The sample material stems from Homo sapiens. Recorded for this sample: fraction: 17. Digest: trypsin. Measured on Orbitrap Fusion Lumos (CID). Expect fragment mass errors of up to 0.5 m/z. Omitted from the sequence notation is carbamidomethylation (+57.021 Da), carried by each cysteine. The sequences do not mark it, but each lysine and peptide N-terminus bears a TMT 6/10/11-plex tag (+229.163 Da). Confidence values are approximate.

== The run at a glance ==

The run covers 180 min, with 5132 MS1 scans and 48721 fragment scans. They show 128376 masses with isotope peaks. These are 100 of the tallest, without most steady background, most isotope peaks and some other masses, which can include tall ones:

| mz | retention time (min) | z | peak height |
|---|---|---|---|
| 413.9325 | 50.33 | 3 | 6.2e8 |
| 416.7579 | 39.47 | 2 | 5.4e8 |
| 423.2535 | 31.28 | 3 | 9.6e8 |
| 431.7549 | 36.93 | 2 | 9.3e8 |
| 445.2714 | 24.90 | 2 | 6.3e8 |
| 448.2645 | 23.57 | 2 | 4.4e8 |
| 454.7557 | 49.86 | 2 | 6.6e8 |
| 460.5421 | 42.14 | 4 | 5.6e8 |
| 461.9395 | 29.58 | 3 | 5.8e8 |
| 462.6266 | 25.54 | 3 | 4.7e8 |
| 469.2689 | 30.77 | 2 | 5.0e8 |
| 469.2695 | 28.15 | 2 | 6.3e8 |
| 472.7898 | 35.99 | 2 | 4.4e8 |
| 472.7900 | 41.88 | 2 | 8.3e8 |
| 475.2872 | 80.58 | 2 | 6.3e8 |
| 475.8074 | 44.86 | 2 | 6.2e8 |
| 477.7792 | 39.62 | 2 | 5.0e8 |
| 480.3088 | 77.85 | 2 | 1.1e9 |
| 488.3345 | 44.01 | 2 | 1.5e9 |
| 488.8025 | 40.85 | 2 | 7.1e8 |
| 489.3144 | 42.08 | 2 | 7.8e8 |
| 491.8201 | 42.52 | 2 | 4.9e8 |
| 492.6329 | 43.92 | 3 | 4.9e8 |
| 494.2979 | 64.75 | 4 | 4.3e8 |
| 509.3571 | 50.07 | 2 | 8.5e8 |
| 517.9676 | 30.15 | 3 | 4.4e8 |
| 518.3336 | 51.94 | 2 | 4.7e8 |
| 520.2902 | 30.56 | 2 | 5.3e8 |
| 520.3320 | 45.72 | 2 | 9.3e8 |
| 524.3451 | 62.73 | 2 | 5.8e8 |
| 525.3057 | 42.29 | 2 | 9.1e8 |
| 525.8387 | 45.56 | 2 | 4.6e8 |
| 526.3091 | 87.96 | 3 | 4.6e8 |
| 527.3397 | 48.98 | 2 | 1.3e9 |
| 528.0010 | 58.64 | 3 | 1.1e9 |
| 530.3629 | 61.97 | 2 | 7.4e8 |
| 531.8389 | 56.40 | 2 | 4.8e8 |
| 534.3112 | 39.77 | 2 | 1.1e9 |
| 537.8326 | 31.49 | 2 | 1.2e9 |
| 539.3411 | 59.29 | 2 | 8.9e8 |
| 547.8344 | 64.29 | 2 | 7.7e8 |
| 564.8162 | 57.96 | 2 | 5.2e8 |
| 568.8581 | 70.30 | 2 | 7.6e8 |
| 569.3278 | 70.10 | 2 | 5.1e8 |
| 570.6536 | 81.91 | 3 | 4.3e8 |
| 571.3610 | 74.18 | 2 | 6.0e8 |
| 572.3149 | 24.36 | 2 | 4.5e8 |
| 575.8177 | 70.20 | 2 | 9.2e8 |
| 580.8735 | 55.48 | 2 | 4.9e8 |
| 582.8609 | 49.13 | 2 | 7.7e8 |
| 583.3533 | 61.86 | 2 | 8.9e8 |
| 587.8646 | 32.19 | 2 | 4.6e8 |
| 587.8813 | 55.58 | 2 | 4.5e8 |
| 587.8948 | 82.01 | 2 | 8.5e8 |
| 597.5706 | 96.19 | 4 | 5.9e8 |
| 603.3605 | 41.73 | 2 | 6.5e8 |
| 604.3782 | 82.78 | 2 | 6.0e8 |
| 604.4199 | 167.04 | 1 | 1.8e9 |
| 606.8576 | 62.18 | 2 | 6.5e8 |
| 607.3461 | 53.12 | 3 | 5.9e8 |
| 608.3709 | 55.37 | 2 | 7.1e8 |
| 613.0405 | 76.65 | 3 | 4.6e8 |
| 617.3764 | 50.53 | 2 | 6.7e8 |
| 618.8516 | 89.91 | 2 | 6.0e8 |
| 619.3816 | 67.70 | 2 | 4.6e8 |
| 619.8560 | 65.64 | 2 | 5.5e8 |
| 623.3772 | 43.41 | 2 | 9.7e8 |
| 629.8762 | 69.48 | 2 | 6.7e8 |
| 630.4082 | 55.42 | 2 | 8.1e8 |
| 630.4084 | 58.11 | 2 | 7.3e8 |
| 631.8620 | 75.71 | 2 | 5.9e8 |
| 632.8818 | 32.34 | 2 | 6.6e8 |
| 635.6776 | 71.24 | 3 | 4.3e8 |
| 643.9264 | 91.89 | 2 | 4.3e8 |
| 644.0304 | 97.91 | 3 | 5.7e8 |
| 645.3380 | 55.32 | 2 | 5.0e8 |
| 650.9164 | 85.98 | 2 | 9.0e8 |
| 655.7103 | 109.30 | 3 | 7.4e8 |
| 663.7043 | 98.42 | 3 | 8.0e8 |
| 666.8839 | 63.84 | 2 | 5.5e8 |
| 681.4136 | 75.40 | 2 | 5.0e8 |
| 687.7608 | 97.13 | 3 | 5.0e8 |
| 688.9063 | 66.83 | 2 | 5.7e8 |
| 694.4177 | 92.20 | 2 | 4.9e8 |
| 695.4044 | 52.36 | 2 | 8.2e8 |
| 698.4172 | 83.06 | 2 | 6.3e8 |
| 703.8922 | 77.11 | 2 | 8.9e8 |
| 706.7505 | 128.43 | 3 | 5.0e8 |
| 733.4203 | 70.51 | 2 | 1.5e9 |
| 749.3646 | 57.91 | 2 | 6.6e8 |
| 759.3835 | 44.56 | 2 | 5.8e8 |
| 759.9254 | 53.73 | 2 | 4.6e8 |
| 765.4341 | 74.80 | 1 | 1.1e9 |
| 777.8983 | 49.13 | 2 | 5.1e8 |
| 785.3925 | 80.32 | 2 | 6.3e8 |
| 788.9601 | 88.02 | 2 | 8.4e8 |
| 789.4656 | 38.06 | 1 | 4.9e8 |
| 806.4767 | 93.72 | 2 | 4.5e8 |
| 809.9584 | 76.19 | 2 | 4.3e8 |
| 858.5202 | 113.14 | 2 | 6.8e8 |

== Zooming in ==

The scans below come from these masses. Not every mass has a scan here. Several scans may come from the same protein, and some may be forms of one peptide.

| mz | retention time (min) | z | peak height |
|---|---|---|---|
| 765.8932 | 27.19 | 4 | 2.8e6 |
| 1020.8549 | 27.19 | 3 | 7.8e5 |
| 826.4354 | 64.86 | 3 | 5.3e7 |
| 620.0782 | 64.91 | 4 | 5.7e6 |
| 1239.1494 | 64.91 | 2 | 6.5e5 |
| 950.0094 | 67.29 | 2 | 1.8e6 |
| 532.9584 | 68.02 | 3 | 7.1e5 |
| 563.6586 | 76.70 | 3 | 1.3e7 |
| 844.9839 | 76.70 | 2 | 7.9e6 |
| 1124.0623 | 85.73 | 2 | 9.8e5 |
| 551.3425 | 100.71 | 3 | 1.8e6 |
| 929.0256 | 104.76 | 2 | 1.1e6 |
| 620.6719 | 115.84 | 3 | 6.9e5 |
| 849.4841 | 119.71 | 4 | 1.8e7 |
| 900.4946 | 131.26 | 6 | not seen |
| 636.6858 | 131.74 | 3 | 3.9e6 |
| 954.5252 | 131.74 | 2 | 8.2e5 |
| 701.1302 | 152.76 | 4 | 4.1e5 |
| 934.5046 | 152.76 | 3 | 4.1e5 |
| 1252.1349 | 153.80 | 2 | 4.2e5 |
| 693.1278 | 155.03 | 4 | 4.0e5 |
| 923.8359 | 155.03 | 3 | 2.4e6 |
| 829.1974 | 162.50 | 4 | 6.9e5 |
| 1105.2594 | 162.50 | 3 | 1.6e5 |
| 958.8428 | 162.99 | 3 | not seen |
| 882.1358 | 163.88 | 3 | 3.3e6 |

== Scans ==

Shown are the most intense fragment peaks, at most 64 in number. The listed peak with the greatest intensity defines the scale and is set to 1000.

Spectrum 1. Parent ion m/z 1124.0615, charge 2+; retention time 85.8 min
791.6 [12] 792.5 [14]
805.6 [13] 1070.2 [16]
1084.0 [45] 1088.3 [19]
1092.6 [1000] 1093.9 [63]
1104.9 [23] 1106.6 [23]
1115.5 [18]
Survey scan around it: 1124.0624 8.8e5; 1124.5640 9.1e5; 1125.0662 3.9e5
Marked peaks: no ion series assigned
Putative peptide: LQQGYNAM(+15.99)GFSQGGQFLR, probability 0.60

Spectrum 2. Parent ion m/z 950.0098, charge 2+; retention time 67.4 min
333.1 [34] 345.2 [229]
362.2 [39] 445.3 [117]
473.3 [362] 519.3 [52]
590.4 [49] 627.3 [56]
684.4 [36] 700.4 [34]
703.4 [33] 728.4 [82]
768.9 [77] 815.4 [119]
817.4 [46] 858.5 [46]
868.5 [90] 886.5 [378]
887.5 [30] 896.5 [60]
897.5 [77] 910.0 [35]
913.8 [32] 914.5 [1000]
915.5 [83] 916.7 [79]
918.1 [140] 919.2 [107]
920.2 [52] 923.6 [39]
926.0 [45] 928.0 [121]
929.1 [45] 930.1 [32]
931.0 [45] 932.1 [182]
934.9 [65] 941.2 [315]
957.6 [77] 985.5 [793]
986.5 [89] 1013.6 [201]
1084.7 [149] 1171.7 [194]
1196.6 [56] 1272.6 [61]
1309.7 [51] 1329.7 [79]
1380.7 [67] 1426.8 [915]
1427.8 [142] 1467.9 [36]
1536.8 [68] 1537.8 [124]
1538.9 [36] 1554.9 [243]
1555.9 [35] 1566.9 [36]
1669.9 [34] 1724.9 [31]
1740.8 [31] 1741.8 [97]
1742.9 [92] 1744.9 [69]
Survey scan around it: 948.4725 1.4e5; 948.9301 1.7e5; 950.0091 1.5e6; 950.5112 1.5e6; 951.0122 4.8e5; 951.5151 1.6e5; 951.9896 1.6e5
Marked peaks:
333.1	y3
519.3	y5
590.4	y6
703.4	y7
817.4	y8
914.5	y9
1013.6	y10
1084.7	y11
1171.7	y12
1272.6	y13
1329.7	y14
1426.8	y15
1554.9	y16
345.2	b1
473.3	b2
627.3	b4
728.4	b5
815.4	b6
886.5	b7
985.5	b8
1196.6	b10
1309.7	b11
1380.7	b12
1467.9	b13
1566.9	b14
1724.9	b16
896.5	y9-H2O
897.5	y9-NH3
1536.8	y16-H2O
1537.8	y16-NH3
768.9	y16-H2O 2+
868.5	b7-H2O
445.3	a2
700.4	a5
858.5	a7
957.6	a8
941.2	precursor-H2O 2+
887.5	b7 isotope
915.5	y9 isotope
986.5	b8 isotope
1427.8	y15 isotope
1555.9	y16 isotope
Putative peptide: DQPGTSAVPNLASVGTR, probability 0.99

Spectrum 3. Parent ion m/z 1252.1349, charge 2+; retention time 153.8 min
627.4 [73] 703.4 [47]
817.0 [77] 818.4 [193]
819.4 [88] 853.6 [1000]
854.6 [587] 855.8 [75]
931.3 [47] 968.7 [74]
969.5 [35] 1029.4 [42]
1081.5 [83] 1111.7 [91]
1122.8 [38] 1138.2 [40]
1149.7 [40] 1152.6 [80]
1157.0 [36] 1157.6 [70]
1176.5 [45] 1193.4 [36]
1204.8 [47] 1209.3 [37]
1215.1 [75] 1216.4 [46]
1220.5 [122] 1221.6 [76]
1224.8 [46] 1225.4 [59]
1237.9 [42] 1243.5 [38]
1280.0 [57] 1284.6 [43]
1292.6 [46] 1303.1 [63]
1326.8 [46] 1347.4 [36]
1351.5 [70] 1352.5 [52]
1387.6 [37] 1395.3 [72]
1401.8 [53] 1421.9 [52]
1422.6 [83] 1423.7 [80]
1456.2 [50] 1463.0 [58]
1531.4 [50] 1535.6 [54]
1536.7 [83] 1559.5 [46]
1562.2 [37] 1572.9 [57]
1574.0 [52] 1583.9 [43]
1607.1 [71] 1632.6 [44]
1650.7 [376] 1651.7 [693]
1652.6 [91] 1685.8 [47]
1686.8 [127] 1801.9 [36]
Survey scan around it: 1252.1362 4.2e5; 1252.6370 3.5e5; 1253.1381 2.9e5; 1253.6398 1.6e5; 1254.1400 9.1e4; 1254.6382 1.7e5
Marked peaks:
627.4	y5
853.6	y7
968.7	y8
1081.5	y9
1152.6	y10
1572.9	y13
1685.8	y14
703.4	b5
818.4	b6
1220.5	b9
1351.5	b10
1422.6	b11
1535.6	b12
1650.7	b13
819.4	b6 isotope
854.6	y7 isotope
969.5	y8 isotope
1221.6	b9 isotope
1352.5	b10 isotope
1423.7	b11 isotope
1574.0	y13 isotope
Putative peptide: GEASEDLCEMALDPELLLLR, probability 0.90

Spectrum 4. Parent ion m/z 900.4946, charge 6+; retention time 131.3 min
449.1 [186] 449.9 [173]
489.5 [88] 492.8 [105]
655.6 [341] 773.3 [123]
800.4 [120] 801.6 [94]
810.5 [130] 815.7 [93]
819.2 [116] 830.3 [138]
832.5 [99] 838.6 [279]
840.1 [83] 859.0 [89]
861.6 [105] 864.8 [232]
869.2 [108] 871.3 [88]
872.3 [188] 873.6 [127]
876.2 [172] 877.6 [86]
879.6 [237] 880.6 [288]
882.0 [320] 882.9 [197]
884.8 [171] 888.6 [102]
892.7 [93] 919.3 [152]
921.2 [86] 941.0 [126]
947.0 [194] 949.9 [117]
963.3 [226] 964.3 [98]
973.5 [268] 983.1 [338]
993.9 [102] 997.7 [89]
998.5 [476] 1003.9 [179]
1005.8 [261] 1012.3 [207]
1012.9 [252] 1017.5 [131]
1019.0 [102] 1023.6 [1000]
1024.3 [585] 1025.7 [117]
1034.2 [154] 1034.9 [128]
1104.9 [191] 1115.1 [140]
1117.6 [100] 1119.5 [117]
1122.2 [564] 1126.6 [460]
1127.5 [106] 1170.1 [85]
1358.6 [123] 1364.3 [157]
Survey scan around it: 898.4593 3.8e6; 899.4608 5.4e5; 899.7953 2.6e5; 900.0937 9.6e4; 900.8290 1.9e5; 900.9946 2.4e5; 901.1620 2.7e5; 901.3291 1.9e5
Marked peaks: no ion series assigned
Putative peptide: no peptide assigned

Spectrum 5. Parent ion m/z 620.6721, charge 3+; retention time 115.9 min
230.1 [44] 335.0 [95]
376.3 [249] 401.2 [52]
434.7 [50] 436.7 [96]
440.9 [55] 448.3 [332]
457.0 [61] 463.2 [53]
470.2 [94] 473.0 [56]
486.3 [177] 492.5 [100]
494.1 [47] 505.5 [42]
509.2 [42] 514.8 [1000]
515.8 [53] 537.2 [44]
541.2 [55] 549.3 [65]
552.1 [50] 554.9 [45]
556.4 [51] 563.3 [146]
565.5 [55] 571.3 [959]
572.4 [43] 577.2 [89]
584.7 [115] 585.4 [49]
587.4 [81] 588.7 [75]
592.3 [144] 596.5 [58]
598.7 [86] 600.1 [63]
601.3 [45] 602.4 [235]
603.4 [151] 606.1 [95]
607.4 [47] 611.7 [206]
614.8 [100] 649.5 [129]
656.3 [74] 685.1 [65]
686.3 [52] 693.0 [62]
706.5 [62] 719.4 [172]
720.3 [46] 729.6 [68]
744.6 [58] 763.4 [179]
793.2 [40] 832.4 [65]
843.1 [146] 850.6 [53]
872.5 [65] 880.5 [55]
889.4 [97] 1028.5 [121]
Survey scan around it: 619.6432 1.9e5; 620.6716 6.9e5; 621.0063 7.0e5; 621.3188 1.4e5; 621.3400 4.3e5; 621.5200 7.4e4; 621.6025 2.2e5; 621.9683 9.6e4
Marked peaks:
335.0	y2
448.3	y3
563.3	y4
719.4	y6
832.4	y7
889.4	y8
872.5	b6
1028.5	b8
514.8	b8 2+
571.3	b9 2+
649.5	b11 2+
763.4	b13 2+
602.4	y5-H2O
614.8	precursor-H2O 3+
720.3	y6 isotope
Putative peptide: QVCLAAVGLVGDLCR, probability 0.99

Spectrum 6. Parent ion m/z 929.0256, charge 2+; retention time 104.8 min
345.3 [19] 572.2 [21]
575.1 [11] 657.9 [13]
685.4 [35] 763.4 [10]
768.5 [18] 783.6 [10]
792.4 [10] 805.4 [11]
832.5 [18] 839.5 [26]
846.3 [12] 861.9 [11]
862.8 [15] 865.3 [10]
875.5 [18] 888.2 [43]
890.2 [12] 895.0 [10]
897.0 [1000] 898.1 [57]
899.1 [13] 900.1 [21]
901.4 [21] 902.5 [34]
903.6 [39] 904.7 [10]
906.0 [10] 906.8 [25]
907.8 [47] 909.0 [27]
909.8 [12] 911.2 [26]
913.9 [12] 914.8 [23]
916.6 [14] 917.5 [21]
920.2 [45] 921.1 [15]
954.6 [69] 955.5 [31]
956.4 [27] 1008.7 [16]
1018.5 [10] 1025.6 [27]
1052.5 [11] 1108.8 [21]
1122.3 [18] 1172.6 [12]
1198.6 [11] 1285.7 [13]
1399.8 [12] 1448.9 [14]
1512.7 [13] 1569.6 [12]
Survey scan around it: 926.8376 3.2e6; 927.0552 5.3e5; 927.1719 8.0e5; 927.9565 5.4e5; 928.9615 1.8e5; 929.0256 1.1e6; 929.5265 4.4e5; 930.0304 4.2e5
Marked peaks:
954.6	y9
1025.6	y10
572.2	b3
685.4	b4
903.6	b6
839.5	y8-H2O
920.2	precursor-H2O 2+
904.7	b6 isotope
955.5	y9 isotope
Putative peptide: DLNLM(+15.99)APGLTIQAVR, probability 0.90

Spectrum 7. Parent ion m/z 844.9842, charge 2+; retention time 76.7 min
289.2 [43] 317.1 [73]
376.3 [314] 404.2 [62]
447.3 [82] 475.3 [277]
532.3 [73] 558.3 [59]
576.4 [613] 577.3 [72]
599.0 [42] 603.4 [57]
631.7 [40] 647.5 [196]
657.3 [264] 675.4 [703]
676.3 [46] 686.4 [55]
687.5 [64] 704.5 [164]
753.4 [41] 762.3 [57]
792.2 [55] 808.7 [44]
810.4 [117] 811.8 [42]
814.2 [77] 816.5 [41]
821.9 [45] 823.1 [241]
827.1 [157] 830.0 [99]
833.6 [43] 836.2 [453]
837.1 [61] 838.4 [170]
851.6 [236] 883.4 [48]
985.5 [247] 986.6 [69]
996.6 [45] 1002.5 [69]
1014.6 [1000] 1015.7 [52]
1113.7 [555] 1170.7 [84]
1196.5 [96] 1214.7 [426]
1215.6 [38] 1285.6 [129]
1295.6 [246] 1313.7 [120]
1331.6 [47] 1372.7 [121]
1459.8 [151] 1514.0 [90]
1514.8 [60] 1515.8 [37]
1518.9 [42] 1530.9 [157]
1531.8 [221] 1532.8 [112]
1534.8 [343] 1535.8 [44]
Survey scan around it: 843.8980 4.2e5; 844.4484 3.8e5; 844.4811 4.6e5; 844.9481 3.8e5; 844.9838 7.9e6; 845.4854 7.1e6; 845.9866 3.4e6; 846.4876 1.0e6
Marked peaks:
376.3	y1
704.5	y4
851.6	y5
1014.6	y6
1113.7	y7
1214.7	y8
1372.7	y10
317.1	b1
404.2	b2
675.4	b5
838.4	b6
985.5	b7
1313.7	b10
687.5	y4-NH3
833.6	y5-H2O
996.6	y6-H2O
558.3	b4-H2O
657.3	b5-H2O
1295.6	b10-H2O
289.2	a1
447.3	a3
647.5	a5
475.3	b3 or y2
576.4	b4 or y3
836.2	precursor-H2O 2+
676.3	b5 isotope
986.6	b7 isotope
1015.7	y6 isotope
1215.6	y8 isotope
Putative peptide: SSATVYFQTVK, probability 0.99

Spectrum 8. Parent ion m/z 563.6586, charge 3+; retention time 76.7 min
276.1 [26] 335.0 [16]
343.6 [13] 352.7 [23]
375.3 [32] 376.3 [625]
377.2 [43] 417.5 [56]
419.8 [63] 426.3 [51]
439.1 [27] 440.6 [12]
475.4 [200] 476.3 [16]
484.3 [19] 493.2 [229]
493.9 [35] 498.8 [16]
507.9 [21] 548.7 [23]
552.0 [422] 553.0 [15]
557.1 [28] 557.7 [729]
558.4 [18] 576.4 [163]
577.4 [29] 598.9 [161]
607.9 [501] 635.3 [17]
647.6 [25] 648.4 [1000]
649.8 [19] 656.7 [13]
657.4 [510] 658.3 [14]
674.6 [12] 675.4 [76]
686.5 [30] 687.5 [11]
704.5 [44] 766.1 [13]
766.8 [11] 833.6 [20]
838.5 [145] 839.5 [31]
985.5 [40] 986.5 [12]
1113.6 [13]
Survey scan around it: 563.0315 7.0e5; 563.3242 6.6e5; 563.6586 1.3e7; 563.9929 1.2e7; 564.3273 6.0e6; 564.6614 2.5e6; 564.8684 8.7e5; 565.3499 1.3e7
The same neutral mass as scan 7, at another charge and at about the same time. The peaks in common include scan 7's b5, b6, b7, y1 and y4.
Marked peaks:
376.3	y1
475.4	y2
576.4	y3
704.5	y4
352.7	y4 2+
426.3	y5 2+
507.9	y6 2+
675.4	b5
838.5	b6
419.8	b6 2+
985.5	b7
493.2	b7 2+
657.4	b10 2+
686.5	y4-H2O
648.4	b10-H2O 2+
598.9	b9-H2O 2+ or y8-H2O 2+
607.9	y8 2+ or b9 2+
377.2	y1 isotope
476.3	y2 isotope
577.4	y3 isotope
687.5	y4-H2O isotope
839.5	b6 isotope
986.5	b7 isotope
Putative peptide: SSATVYFQTVK, probability 0.99

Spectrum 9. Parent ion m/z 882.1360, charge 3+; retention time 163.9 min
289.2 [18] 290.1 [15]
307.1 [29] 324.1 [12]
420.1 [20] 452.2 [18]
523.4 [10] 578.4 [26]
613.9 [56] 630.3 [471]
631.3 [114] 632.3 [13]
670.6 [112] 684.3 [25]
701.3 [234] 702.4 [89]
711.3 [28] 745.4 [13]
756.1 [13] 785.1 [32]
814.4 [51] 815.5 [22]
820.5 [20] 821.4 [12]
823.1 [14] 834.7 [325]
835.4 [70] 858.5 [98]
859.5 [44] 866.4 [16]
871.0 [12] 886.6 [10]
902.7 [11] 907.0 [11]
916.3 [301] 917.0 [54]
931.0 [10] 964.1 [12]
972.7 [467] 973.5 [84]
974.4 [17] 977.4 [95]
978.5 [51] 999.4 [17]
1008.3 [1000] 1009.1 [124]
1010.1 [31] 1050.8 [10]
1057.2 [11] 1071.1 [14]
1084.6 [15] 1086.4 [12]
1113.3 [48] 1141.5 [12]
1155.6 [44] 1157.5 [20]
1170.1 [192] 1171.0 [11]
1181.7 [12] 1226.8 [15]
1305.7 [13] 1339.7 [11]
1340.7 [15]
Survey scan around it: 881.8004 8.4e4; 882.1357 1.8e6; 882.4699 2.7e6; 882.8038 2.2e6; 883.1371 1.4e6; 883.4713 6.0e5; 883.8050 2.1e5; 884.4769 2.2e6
Marked peaks:
307.1	y2
630.3	y5
701.3	y6
814.4	y7
977.4	y8
1305.7	y11
858.5	b5
1155.6	b8
578.4	b8 2+
613.9	b9 2+
1339.7	b10
670.6	b10 2+
785.1	b12 2+
834.7	b13 2+
916.3	b14 2+
972.7	b15 2+
1008.3	b16 2+
1113.3	b18 2+
1170.1	b19 2+
684.3	y6-NH3
631.3	y5 isotope
702.4	y6 isotope
815.5	y7 isotope
859.5	b5 isotope
978.5	y8 isotope
Putative peptide: ICELLPEAAINDVYLAPLLQC, probability 0.99

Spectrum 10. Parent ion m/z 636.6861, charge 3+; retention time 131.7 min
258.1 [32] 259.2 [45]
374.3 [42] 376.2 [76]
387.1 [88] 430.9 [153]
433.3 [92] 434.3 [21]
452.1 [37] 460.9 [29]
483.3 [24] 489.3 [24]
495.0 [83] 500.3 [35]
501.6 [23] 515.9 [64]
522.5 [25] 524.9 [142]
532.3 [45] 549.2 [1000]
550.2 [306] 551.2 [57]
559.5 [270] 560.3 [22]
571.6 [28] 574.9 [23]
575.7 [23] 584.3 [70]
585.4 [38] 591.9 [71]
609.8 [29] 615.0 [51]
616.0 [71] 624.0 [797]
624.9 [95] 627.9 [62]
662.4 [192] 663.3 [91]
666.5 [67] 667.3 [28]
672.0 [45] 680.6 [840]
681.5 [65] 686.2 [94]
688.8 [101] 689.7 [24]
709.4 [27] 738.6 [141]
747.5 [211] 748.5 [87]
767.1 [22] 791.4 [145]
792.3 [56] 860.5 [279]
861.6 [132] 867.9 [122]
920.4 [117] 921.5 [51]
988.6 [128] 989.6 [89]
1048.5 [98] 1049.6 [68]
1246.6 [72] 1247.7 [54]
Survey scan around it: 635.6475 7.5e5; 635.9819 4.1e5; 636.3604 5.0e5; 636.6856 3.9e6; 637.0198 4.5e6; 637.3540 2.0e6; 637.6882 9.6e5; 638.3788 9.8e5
Marked peaks:
549.2	y4
662.4	y5
791.4	y6
920.4	y7
460.9	y7 2+
1048.5	y8
524.9	y8 2+
584.3	b3
747.5	b4
860.5	b5
430.9	b5 2+
988.6	b6
495.0	b6 2+
559.5	b7 2+
1246.6	b8
624.0	b8 2+
680.6	b9 2+
867.9	b12 2+
532.3	y4-NH3
550.2	y4 isotope
663.3	y5 isotope
748.5	b4 isotope
792.3	y6 isotope
861.6	b5 isotope
921.5	y7 isotope
989.6	b6 isotope
1049.6	y8 isotope
1247.7	b8 isotope
Putative peptide: LLQYIQEEIPNYR, probability 0.99

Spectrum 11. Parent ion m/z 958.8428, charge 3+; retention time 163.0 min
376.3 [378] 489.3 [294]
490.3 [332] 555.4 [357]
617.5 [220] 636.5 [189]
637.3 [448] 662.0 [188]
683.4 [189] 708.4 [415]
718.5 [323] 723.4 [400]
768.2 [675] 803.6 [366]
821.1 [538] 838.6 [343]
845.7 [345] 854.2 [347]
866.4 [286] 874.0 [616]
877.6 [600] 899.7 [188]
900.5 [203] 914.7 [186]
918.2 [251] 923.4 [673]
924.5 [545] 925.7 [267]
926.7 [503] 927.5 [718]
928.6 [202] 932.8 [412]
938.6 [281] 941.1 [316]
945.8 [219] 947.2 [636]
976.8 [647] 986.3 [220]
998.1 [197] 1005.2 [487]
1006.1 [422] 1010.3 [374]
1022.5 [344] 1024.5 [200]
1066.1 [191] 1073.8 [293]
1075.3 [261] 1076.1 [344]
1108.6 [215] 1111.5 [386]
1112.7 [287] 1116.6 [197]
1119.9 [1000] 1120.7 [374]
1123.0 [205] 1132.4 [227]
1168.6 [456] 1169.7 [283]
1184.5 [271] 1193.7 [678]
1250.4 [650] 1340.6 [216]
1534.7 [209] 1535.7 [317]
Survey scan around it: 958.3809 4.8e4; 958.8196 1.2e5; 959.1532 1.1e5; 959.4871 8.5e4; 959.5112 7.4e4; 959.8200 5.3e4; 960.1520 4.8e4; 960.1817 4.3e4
Marked peaks:
490.3	y4
637.3	y5
708.4	y6
866.4	y8
923.4	y9
1022.5	y10
947.2	y18 2+
555.4	b3
821.1	b13 2+
877.6	b14 2+
976.8	b16 2+
1005.2	b17 2+
1119.9	b20 2+
1193.7	b21 2+
918.2	b15-H2O 2+
1075.3	b19-H2O 2+
Putative peptide: VLLPLGCLSEAEELVVGSAAFGEER, probability 0.90

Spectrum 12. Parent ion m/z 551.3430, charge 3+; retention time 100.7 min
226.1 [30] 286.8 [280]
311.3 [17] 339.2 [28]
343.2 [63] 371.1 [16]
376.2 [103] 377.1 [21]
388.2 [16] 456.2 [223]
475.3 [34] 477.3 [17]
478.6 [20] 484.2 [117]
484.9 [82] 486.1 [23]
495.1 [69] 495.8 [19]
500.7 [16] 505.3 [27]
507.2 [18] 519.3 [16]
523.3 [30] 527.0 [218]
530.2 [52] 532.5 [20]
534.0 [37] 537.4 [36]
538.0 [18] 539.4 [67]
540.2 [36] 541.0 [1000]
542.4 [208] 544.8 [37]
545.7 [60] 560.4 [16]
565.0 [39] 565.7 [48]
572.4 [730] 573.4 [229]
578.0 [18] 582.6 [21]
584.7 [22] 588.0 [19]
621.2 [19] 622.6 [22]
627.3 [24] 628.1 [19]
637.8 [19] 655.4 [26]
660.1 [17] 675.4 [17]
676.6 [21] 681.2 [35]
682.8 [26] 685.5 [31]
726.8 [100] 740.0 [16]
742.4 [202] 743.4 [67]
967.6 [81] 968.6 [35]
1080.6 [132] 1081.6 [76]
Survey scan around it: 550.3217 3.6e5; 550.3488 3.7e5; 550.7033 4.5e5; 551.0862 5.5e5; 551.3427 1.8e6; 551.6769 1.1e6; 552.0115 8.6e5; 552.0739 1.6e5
Marked peaks:
376.2	y1
572.4	y3
286.8	y3 2+
685.5	y4
456.2	y6 2+
655.4	y10 2+
343.2	b1
967.6	b7
484.2	b7 2+
1080.6	b8
541.0	b8 2+
377.1	y1 isotope
573.4	y3 isotope
968.6	b7 isotope
Putative peptide: LNNGIPQ(+0.98)IPVK, probability 0.40 / LNN(+0.98)GIPQIPVK, probability 0.35

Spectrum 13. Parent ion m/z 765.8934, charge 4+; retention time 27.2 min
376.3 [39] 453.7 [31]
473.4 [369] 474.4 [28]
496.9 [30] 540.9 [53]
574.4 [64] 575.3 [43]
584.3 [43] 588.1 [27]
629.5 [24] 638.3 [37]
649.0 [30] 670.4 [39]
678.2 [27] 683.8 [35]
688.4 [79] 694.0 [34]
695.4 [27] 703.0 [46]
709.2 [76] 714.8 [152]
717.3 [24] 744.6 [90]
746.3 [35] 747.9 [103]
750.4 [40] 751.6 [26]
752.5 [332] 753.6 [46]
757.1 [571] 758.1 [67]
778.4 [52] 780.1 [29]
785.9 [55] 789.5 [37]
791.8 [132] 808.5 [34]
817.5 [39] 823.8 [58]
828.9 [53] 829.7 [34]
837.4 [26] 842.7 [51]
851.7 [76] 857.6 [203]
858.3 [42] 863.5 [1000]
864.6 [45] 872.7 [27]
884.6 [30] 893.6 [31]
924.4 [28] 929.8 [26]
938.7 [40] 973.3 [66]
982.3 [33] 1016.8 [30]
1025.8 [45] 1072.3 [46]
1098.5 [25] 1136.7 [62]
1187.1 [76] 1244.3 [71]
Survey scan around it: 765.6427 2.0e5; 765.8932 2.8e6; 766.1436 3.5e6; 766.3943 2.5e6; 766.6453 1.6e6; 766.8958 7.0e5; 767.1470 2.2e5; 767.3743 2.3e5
Marked peaks:
376.3	y1
473.4	y2
574.4	y3
688.4	y4
789.5	y5
938.7	y12 2+
982.3	y13 2+
750.4	b6
837.4	b7
924.4	b8
1098.5	b10
1136.7	b18 2+
1244.3	b20 2+
744.6	y9-H2O 2+
474.4	y2 isotope
Putative peptide: ASTSSSSSSSSNQQTEKETNTPK, probability 0.99

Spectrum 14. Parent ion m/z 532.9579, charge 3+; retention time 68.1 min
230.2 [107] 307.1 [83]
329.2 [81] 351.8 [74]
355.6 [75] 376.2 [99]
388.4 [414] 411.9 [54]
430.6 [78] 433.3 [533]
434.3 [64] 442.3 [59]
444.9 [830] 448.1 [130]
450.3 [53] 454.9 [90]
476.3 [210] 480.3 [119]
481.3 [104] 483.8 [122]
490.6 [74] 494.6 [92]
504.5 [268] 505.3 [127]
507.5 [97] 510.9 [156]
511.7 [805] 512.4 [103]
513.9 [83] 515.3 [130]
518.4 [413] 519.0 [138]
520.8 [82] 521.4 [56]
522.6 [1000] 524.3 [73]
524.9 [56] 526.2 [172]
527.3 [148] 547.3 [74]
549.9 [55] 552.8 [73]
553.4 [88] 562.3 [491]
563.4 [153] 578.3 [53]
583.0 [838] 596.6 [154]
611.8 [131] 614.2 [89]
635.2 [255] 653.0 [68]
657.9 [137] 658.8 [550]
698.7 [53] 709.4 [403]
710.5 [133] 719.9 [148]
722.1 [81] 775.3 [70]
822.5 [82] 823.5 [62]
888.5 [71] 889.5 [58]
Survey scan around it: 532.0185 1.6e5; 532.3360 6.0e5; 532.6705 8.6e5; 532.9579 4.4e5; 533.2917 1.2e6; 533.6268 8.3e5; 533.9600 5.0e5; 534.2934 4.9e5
Marked peaks:
376.2	y1
433.3	y2
562.3	y3
709.4	y4
355.6	y4 2+
822.5	y5
411.9	y5 2+
775.3	b4
388.4	b4 2+
888.5	b5
444.9	b5 2+
518.4	b6 2+
583.0	b7 2+
611.8	b8 2+
549.9	y7-H2O 2+
434.3	y2 isotope
563.4	y3 isotope
710.5	y4 isotope
Putative peptide: NHMYLFEGK, probability 0.99

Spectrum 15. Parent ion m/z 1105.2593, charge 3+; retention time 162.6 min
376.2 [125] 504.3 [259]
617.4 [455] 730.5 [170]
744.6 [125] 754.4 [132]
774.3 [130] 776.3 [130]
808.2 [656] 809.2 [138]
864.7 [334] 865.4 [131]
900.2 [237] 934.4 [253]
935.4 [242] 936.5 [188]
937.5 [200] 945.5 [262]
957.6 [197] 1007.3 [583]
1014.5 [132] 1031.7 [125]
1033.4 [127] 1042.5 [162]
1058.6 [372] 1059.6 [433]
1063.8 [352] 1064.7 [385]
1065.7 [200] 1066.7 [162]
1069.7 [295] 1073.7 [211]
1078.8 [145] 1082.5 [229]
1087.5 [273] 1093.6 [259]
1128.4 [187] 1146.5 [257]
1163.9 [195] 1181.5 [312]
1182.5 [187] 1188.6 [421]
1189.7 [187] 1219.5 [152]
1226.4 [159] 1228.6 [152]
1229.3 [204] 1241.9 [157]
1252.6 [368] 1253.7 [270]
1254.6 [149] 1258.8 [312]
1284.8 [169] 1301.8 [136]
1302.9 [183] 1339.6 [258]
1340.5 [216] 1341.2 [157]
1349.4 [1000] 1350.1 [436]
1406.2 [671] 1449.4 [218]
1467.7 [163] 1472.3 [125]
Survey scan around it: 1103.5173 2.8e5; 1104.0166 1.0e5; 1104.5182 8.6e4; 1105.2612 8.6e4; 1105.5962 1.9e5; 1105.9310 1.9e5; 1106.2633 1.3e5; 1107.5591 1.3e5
Marked peaks:
376.2	y1
504.3	y2
617.4	y3
730.5	y4
945.5	y6
1059.6	y7
1188.6	y8
1301.8	y9
1031.7	y16 2+
754.4	b6
1082.5	b9
1181.5	b10
1252.6	b11
1339.6	b12
1467.7	b13
808.2	b14 2+
864.7	b15 2+
900.2	b16 2+
957.6	b17 2+
1007.3	b18 2+
1063.8	b19 2+
1228.6	b22 2+
1349.4	b24 2+
1406.2	b25 2+
865.4	b7-H2O
1219.5	b22-H2O 2+
1182.5	b10 isotope
1189.7	y8 isotope
1253.7	b11 isotope
1340.5	b12 isotope
Putative peptide: SGPPGEEAQVASQFIADVIENSQIIQK, probability 0.99

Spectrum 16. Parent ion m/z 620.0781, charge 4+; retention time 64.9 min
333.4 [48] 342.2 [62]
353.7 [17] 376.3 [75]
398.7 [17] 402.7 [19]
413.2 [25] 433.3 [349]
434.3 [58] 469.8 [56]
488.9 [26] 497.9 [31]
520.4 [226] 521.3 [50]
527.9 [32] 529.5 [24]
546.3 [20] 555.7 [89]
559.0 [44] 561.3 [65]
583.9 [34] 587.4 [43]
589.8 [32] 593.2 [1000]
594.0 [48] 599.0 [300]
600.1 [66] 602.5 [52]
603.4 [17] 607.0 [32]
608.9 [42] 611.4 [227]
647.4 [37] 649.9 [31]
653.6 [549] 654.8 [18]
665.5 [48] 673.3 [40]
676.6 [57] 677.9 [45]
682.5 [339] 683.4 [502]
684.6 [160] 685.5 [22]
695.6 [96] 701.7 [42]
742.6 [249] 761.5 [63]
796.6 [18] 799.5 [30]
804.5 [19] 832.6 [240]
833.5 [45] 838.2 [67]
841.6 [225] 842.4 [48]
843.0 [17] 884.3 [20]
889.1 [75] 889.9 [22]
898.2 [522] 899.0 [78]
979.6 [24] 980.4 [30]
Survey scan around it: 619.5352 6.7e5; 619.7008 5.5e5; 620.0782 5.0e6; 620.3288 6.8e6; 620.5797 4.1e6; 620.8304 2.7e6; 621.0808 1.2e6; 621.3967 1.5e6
Marked peaks:
376.3	y1
433.3	y2
520.4	y3
683.4	y4
555.7	y8 2+
742.6	b12 2+
841.6	b14 2+
898.2	b15 2+
979.6	b16 2+
832.6	b14-H2O 2+
434.3	y2 isotope
521.3	y3 isotope
684.6	y4 isotope
Putative peptide: THSVNGITEEADPTIYSGK, probability 0.99

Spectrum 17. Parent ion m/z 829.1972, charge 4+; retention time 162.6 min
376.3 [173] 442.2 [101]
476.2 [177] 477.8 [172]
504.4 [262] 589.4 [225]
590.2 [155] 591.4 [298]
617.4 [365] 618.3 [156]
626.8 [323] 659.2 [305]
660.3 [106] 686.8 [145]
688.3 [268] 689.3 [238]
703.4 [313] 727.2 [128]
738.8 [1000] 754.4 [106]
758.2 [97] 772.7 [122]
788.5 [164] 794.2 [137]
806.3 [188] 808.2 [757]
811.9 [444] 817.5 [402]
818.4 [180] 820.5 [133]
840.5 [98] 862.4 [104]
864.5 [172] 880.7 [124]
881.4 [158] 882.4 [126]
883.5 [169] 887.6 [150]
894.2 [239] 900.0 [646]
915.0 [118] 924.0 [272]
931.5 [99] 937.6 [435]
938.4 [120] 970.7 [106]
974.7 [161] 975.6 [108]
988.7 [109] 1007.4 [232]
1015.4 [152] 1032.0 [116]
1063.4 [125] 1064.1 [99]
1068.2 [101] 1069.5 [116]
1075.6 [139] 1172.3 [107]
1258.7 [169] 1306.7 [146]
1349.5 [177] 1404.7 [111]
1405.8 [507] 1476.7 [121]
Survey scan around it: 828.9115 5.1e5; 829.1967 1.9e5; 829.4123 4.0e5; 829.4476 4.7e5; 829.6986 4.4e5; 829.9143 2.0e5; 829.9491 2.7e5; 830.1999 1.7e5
The same neutral mass as scan 15, in a different charge state and at about the same time. Recurring here: that scan's b16 2+, b18 2+, b24 2+, b25 2+, y1, y2, y3 and y16 2+.
Marked peaks:
376.3	y1
504.4	y2
617.4	y3
794.2	y12 2+
924.0	y14 2+
1032.0	y16 2+
754.4	b6
883.5	b7
808.2	b14 2+
864.5	b15 2+
900.0	b16 2+
1007.4	b18 2+
1349.5	b24 2+
1405.8	b25 2+
840.5	y5-H2O
618.3	y3 isotope
Putative peptide: SGPPGEEAQVASQFIADVIENSQIIQK, probability 0.90

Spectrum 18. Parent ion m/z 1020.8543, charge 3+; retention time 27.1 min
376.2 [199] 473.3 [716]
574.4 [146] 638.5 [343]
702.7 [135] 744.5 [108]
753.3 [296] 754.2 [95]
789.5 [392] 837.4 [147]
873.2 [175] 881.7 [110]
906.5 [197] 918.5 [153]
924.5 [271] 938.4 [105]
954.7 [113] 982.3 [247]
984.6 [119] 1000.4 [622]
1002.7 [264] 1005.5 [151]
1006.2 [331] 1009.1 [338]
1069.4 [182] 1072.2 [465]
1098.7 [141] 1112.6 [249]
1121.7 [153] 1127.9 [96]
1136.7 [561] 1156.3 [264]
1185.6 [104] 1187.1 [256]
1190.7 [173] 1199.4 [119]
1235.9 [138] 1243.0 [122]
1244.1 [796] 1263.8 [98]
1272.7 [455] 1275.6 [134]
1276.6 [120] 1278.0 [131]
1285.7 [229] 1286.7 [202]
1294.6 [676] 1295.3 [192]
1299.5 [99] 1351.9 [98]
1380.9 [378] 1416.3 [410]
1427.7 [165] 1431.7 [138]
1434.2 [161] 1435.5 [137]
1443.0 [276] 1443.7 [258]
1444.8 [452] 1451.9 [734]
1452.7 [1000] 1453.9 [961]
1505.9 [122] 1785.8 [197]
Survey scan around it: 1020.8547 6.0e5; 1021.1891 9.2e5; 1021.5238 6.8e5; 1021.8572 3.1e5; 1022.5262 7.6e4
The same neutral mass as scan 13, in a different charge state and at about the same time. Shared peaks include scan 13's b18 2+, b20 2+, y1, y2, y3, y5, y12 2+ and y13 2+.
Marked peaks:
376.2	y1
473.3	y2
574.4	y3
789.5	y5
918.5	y6
1275.6	y7
638.5	y7 2+
1505.9	y9
753.3	y9 2+
881.7	y11 2+
938.4	y12 2+
982.3	y13 2+
1069.4	y15 2+
1112.6	y16 2+
1156.3	y17 2+
1199.4	y18 2+
1243.0	y19 2+
1380.9	y22 2+
837.4	b7
924.5	b8
1098.7	b10
1185.6	b11
1299.5	b12
1427.7	b13
1785.8	b16
1072.2	b17 2+
1136.7	b18 2+
1187.1	b19 2+
1244.1	b20 2+
1294.6	b21 2+
1190.7	y18-H2O 2+
906.5	b8-H2O
1285.7	b21-H2O 2+
1276.6	y7 isotope
Putative peptide: ASTSSSSSSSSNQQTEKETNTPK, probability 0.99

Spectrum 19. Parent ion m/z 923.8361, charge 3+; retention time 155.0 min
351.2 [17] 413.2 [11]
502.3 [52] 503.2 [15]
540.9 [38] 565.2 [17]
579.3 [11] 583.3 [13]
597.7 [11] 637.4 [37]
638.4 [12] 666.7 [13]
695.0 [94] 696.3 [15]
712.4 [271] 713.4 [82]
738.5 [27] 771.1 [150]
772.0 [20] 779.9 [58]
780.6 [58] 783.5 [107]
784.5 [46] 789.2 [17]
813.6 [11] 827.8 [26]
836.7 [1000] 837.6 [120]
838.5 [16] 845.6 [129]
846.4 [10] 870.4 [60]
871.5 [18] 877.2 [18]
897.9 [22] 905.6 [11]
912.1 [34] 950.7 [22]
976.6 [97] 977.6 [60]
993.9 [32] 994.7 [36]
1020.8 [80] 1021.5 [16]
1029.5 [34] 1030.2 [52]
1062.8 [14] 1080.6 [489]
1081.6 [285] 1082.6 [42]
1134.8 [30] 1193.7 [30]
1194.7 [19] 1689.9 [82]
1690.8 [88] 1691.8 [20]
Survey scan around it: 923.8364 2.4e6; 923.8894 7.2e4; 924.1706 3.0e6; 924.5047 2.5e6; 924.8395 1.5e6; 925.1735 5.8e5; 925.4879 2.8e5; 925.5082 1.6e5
Marked peaks:
502.3	y4
712.4	y6
783.5	y7
870.4	y8
1080.6	y10
540.9	y10 2+
1193.7	y11
637.4	b3
976.6	b6
695.0	b10 2+
738.5	b11 2+
1689.9	b13
845.6	b13 2+
950.7	b15 2+
993.9	b16 2+
1029.5	b17 2+
1134.8	b19 2+
779.9	b12-H2O 2+
836.7	b13-H2O 2+
1020.8	b17-H2O 2+
503.2	y4 isotope
638.4	b3 isotope
713.4	y6 isotope
871.5	y8 isotope
977.6	b6 isotope
1081.6	y10 isotope
1194.7	y11 isotope
1690.8	b13 isotope
Putative peptide: FLFPELPEEGSTIPLSAPLPTER, probability 0.90

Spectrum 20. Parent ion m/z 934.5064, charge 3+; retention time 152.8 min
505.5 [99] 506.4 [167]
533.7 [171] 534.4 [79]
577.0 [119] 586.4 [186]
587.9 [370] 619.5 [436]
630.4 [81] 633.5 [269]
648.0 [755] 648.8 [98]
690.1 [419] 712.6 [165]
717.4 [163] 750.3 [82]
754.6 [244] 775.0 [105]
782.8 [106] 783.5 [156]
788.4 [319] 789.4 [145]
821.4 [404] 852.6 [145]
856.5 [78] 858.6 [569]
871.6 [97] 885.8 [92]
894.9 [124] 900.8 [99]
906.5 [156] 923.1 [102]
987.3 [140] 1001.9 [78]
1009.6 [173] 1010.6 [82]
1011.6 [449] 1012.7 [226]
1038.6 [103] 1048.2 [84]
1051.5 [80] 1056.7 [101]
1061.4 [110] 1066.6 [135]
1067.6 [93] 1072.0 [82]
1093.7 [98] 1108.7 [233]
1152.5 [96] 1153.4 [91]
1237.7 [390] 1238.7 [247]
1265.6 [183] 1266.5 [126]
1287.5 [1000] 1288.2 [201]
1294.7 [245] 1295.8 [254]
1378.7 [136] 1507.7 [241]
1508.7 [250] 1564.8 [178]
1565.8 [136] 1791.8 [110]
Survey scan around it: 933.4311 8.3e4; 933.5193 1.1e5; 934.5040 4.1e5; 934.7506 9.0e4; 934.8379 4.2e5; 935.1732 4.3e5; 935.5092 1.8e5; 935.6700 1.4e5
Marked peaks:
1011.6	y7
506.4	y7 2+
1237.7	y9
619.5	y9 2+
1294.7	y10
648.0	y10 2+
712.6	y11 2+
717.4	b5
788.4	b6
1152.5	b9
1265.6	b10
1378.7	b11
690.1	b11 2+
1507.7	b12
754.6	b12 2+
1564.8	b13
782.8	b13 2+
1287.5	b20 2+
586.4	y3 or b4
1108.7	y18 2+ or b19 2+
789.4	b6 isotope
1012.7	y7 isotope
1238.7	y9 isotope
1266.5	b10 isotope
1508.7	b12 isotope
1565.8	b13 isotope
Putative peptide: DAAVMAFGCILEGPEPSQLKPL, probability 0.90

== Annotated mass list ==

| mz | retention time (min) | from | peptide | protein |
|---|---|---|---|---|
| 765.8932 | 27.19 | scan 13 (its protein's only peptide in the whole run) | ASTSSSSSSSSNQQTEKETNTPK | UBE2E1 (rests on one peptide) |
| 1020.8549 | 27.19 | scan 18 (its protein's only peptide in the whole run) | ASTSSSSSSSSNQQTEKETNTPK | UBE2E1 (rests on one peptide) |
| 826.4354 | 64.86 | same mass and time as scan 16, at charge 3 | THSVNGITEEADPTIYSGK | CSDE1 |
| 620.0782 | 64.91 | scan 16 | THSVNGITEEADPTIYSGK | CSDE1 |
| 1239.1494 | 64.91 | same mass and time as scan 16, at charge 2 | THSVNGITEEADPTIYSGK | CSDE1 |
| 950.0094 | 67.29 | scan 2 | DQPGTSAVPNLASVGTR | RBM27 |
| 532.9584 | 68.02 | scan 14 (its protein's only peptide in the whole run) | NHMYLFEGK | CHD1L (rests on one peptide) |
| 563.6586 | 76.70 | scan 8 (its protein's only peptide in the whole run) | SSATVYFQTVK | FAM83A (rests on one peptide) |
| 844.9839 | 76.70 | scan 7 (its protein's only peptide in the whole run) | SSATVYFQTVK | FAM83A (rests on one peptide) |
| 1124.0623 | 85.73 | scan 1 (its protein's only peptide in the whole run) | LQQGYNAM(+15.99)GFSQGGQFLR (uncertain) | PPT1, if the peptide is right (rests on one peptide) |
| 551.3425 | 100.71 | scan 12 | LNNGIPQ(+0.98)IPVK (only a guess) | YTHDC2, if the peptide is right |
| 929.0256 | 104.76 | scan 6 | DLNLM(+15.99)APGLTIQAVR | ERLIN1 |
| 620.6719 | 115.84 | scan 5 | QVCLAAVGLVGDLCR | KPNB1 |
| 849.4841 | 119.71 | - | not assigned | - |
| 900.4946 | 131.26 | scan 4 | not assigned | - |
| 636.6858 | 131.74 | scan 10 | LLQYIQEEIPNYR | PRPSAP1 |
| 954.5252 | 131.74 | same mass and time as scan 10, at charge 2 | LLQYIQEEIPNYR | PRPSAP1 |
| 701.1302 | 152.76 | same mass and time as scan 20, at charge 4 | DAAVMAFGCILEGPEPSQLKPL | KPNB1 |
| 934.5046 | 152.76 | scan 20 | DAAVMAFGCILEGPEPSQLKPL | KPNB1 |
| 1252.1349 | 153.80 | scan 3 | GEASEDLCEMALDPELLLLR | CCAR2 |
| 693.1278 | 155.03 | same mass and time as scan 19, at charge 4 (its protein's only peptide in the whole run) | FLFPELPEEGSTIPLSAPLPTER | ALS2 (rests on one peptide) |
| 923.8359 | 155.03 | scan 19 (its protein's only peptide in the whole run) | FLFPELPEEGSTIPLSAPLPTER | ALS2 (rests on one peptide) |
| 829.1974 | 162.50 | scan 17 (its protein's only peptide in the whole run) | SGPPGEEAQVASQFIADVIENSQIIQK | EXOSC8 (rests on one peptide) |
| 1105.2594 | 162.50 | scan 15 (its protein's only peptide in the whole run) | SGPPGEEAQVASQFIADVIENSQIIQK | EXOSC8 (rests on one peptide) |
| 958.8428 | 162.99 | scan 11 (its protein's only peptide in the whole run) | VLLPLGCLSEAEELVVGSAAFGEER | PEX26 (rests on one peptide) |
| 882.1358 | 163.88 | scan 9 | ICELLPEAAINDVYLAPLLQC | KPNB1 |

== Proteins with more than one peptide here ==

- Scans 5, 9 and 20: 3 peptides of Importin subunit beta-1 (KPNB1, Q14974). These scans cover residues 384-405, 435-455 and 665-679 of its 876 residues.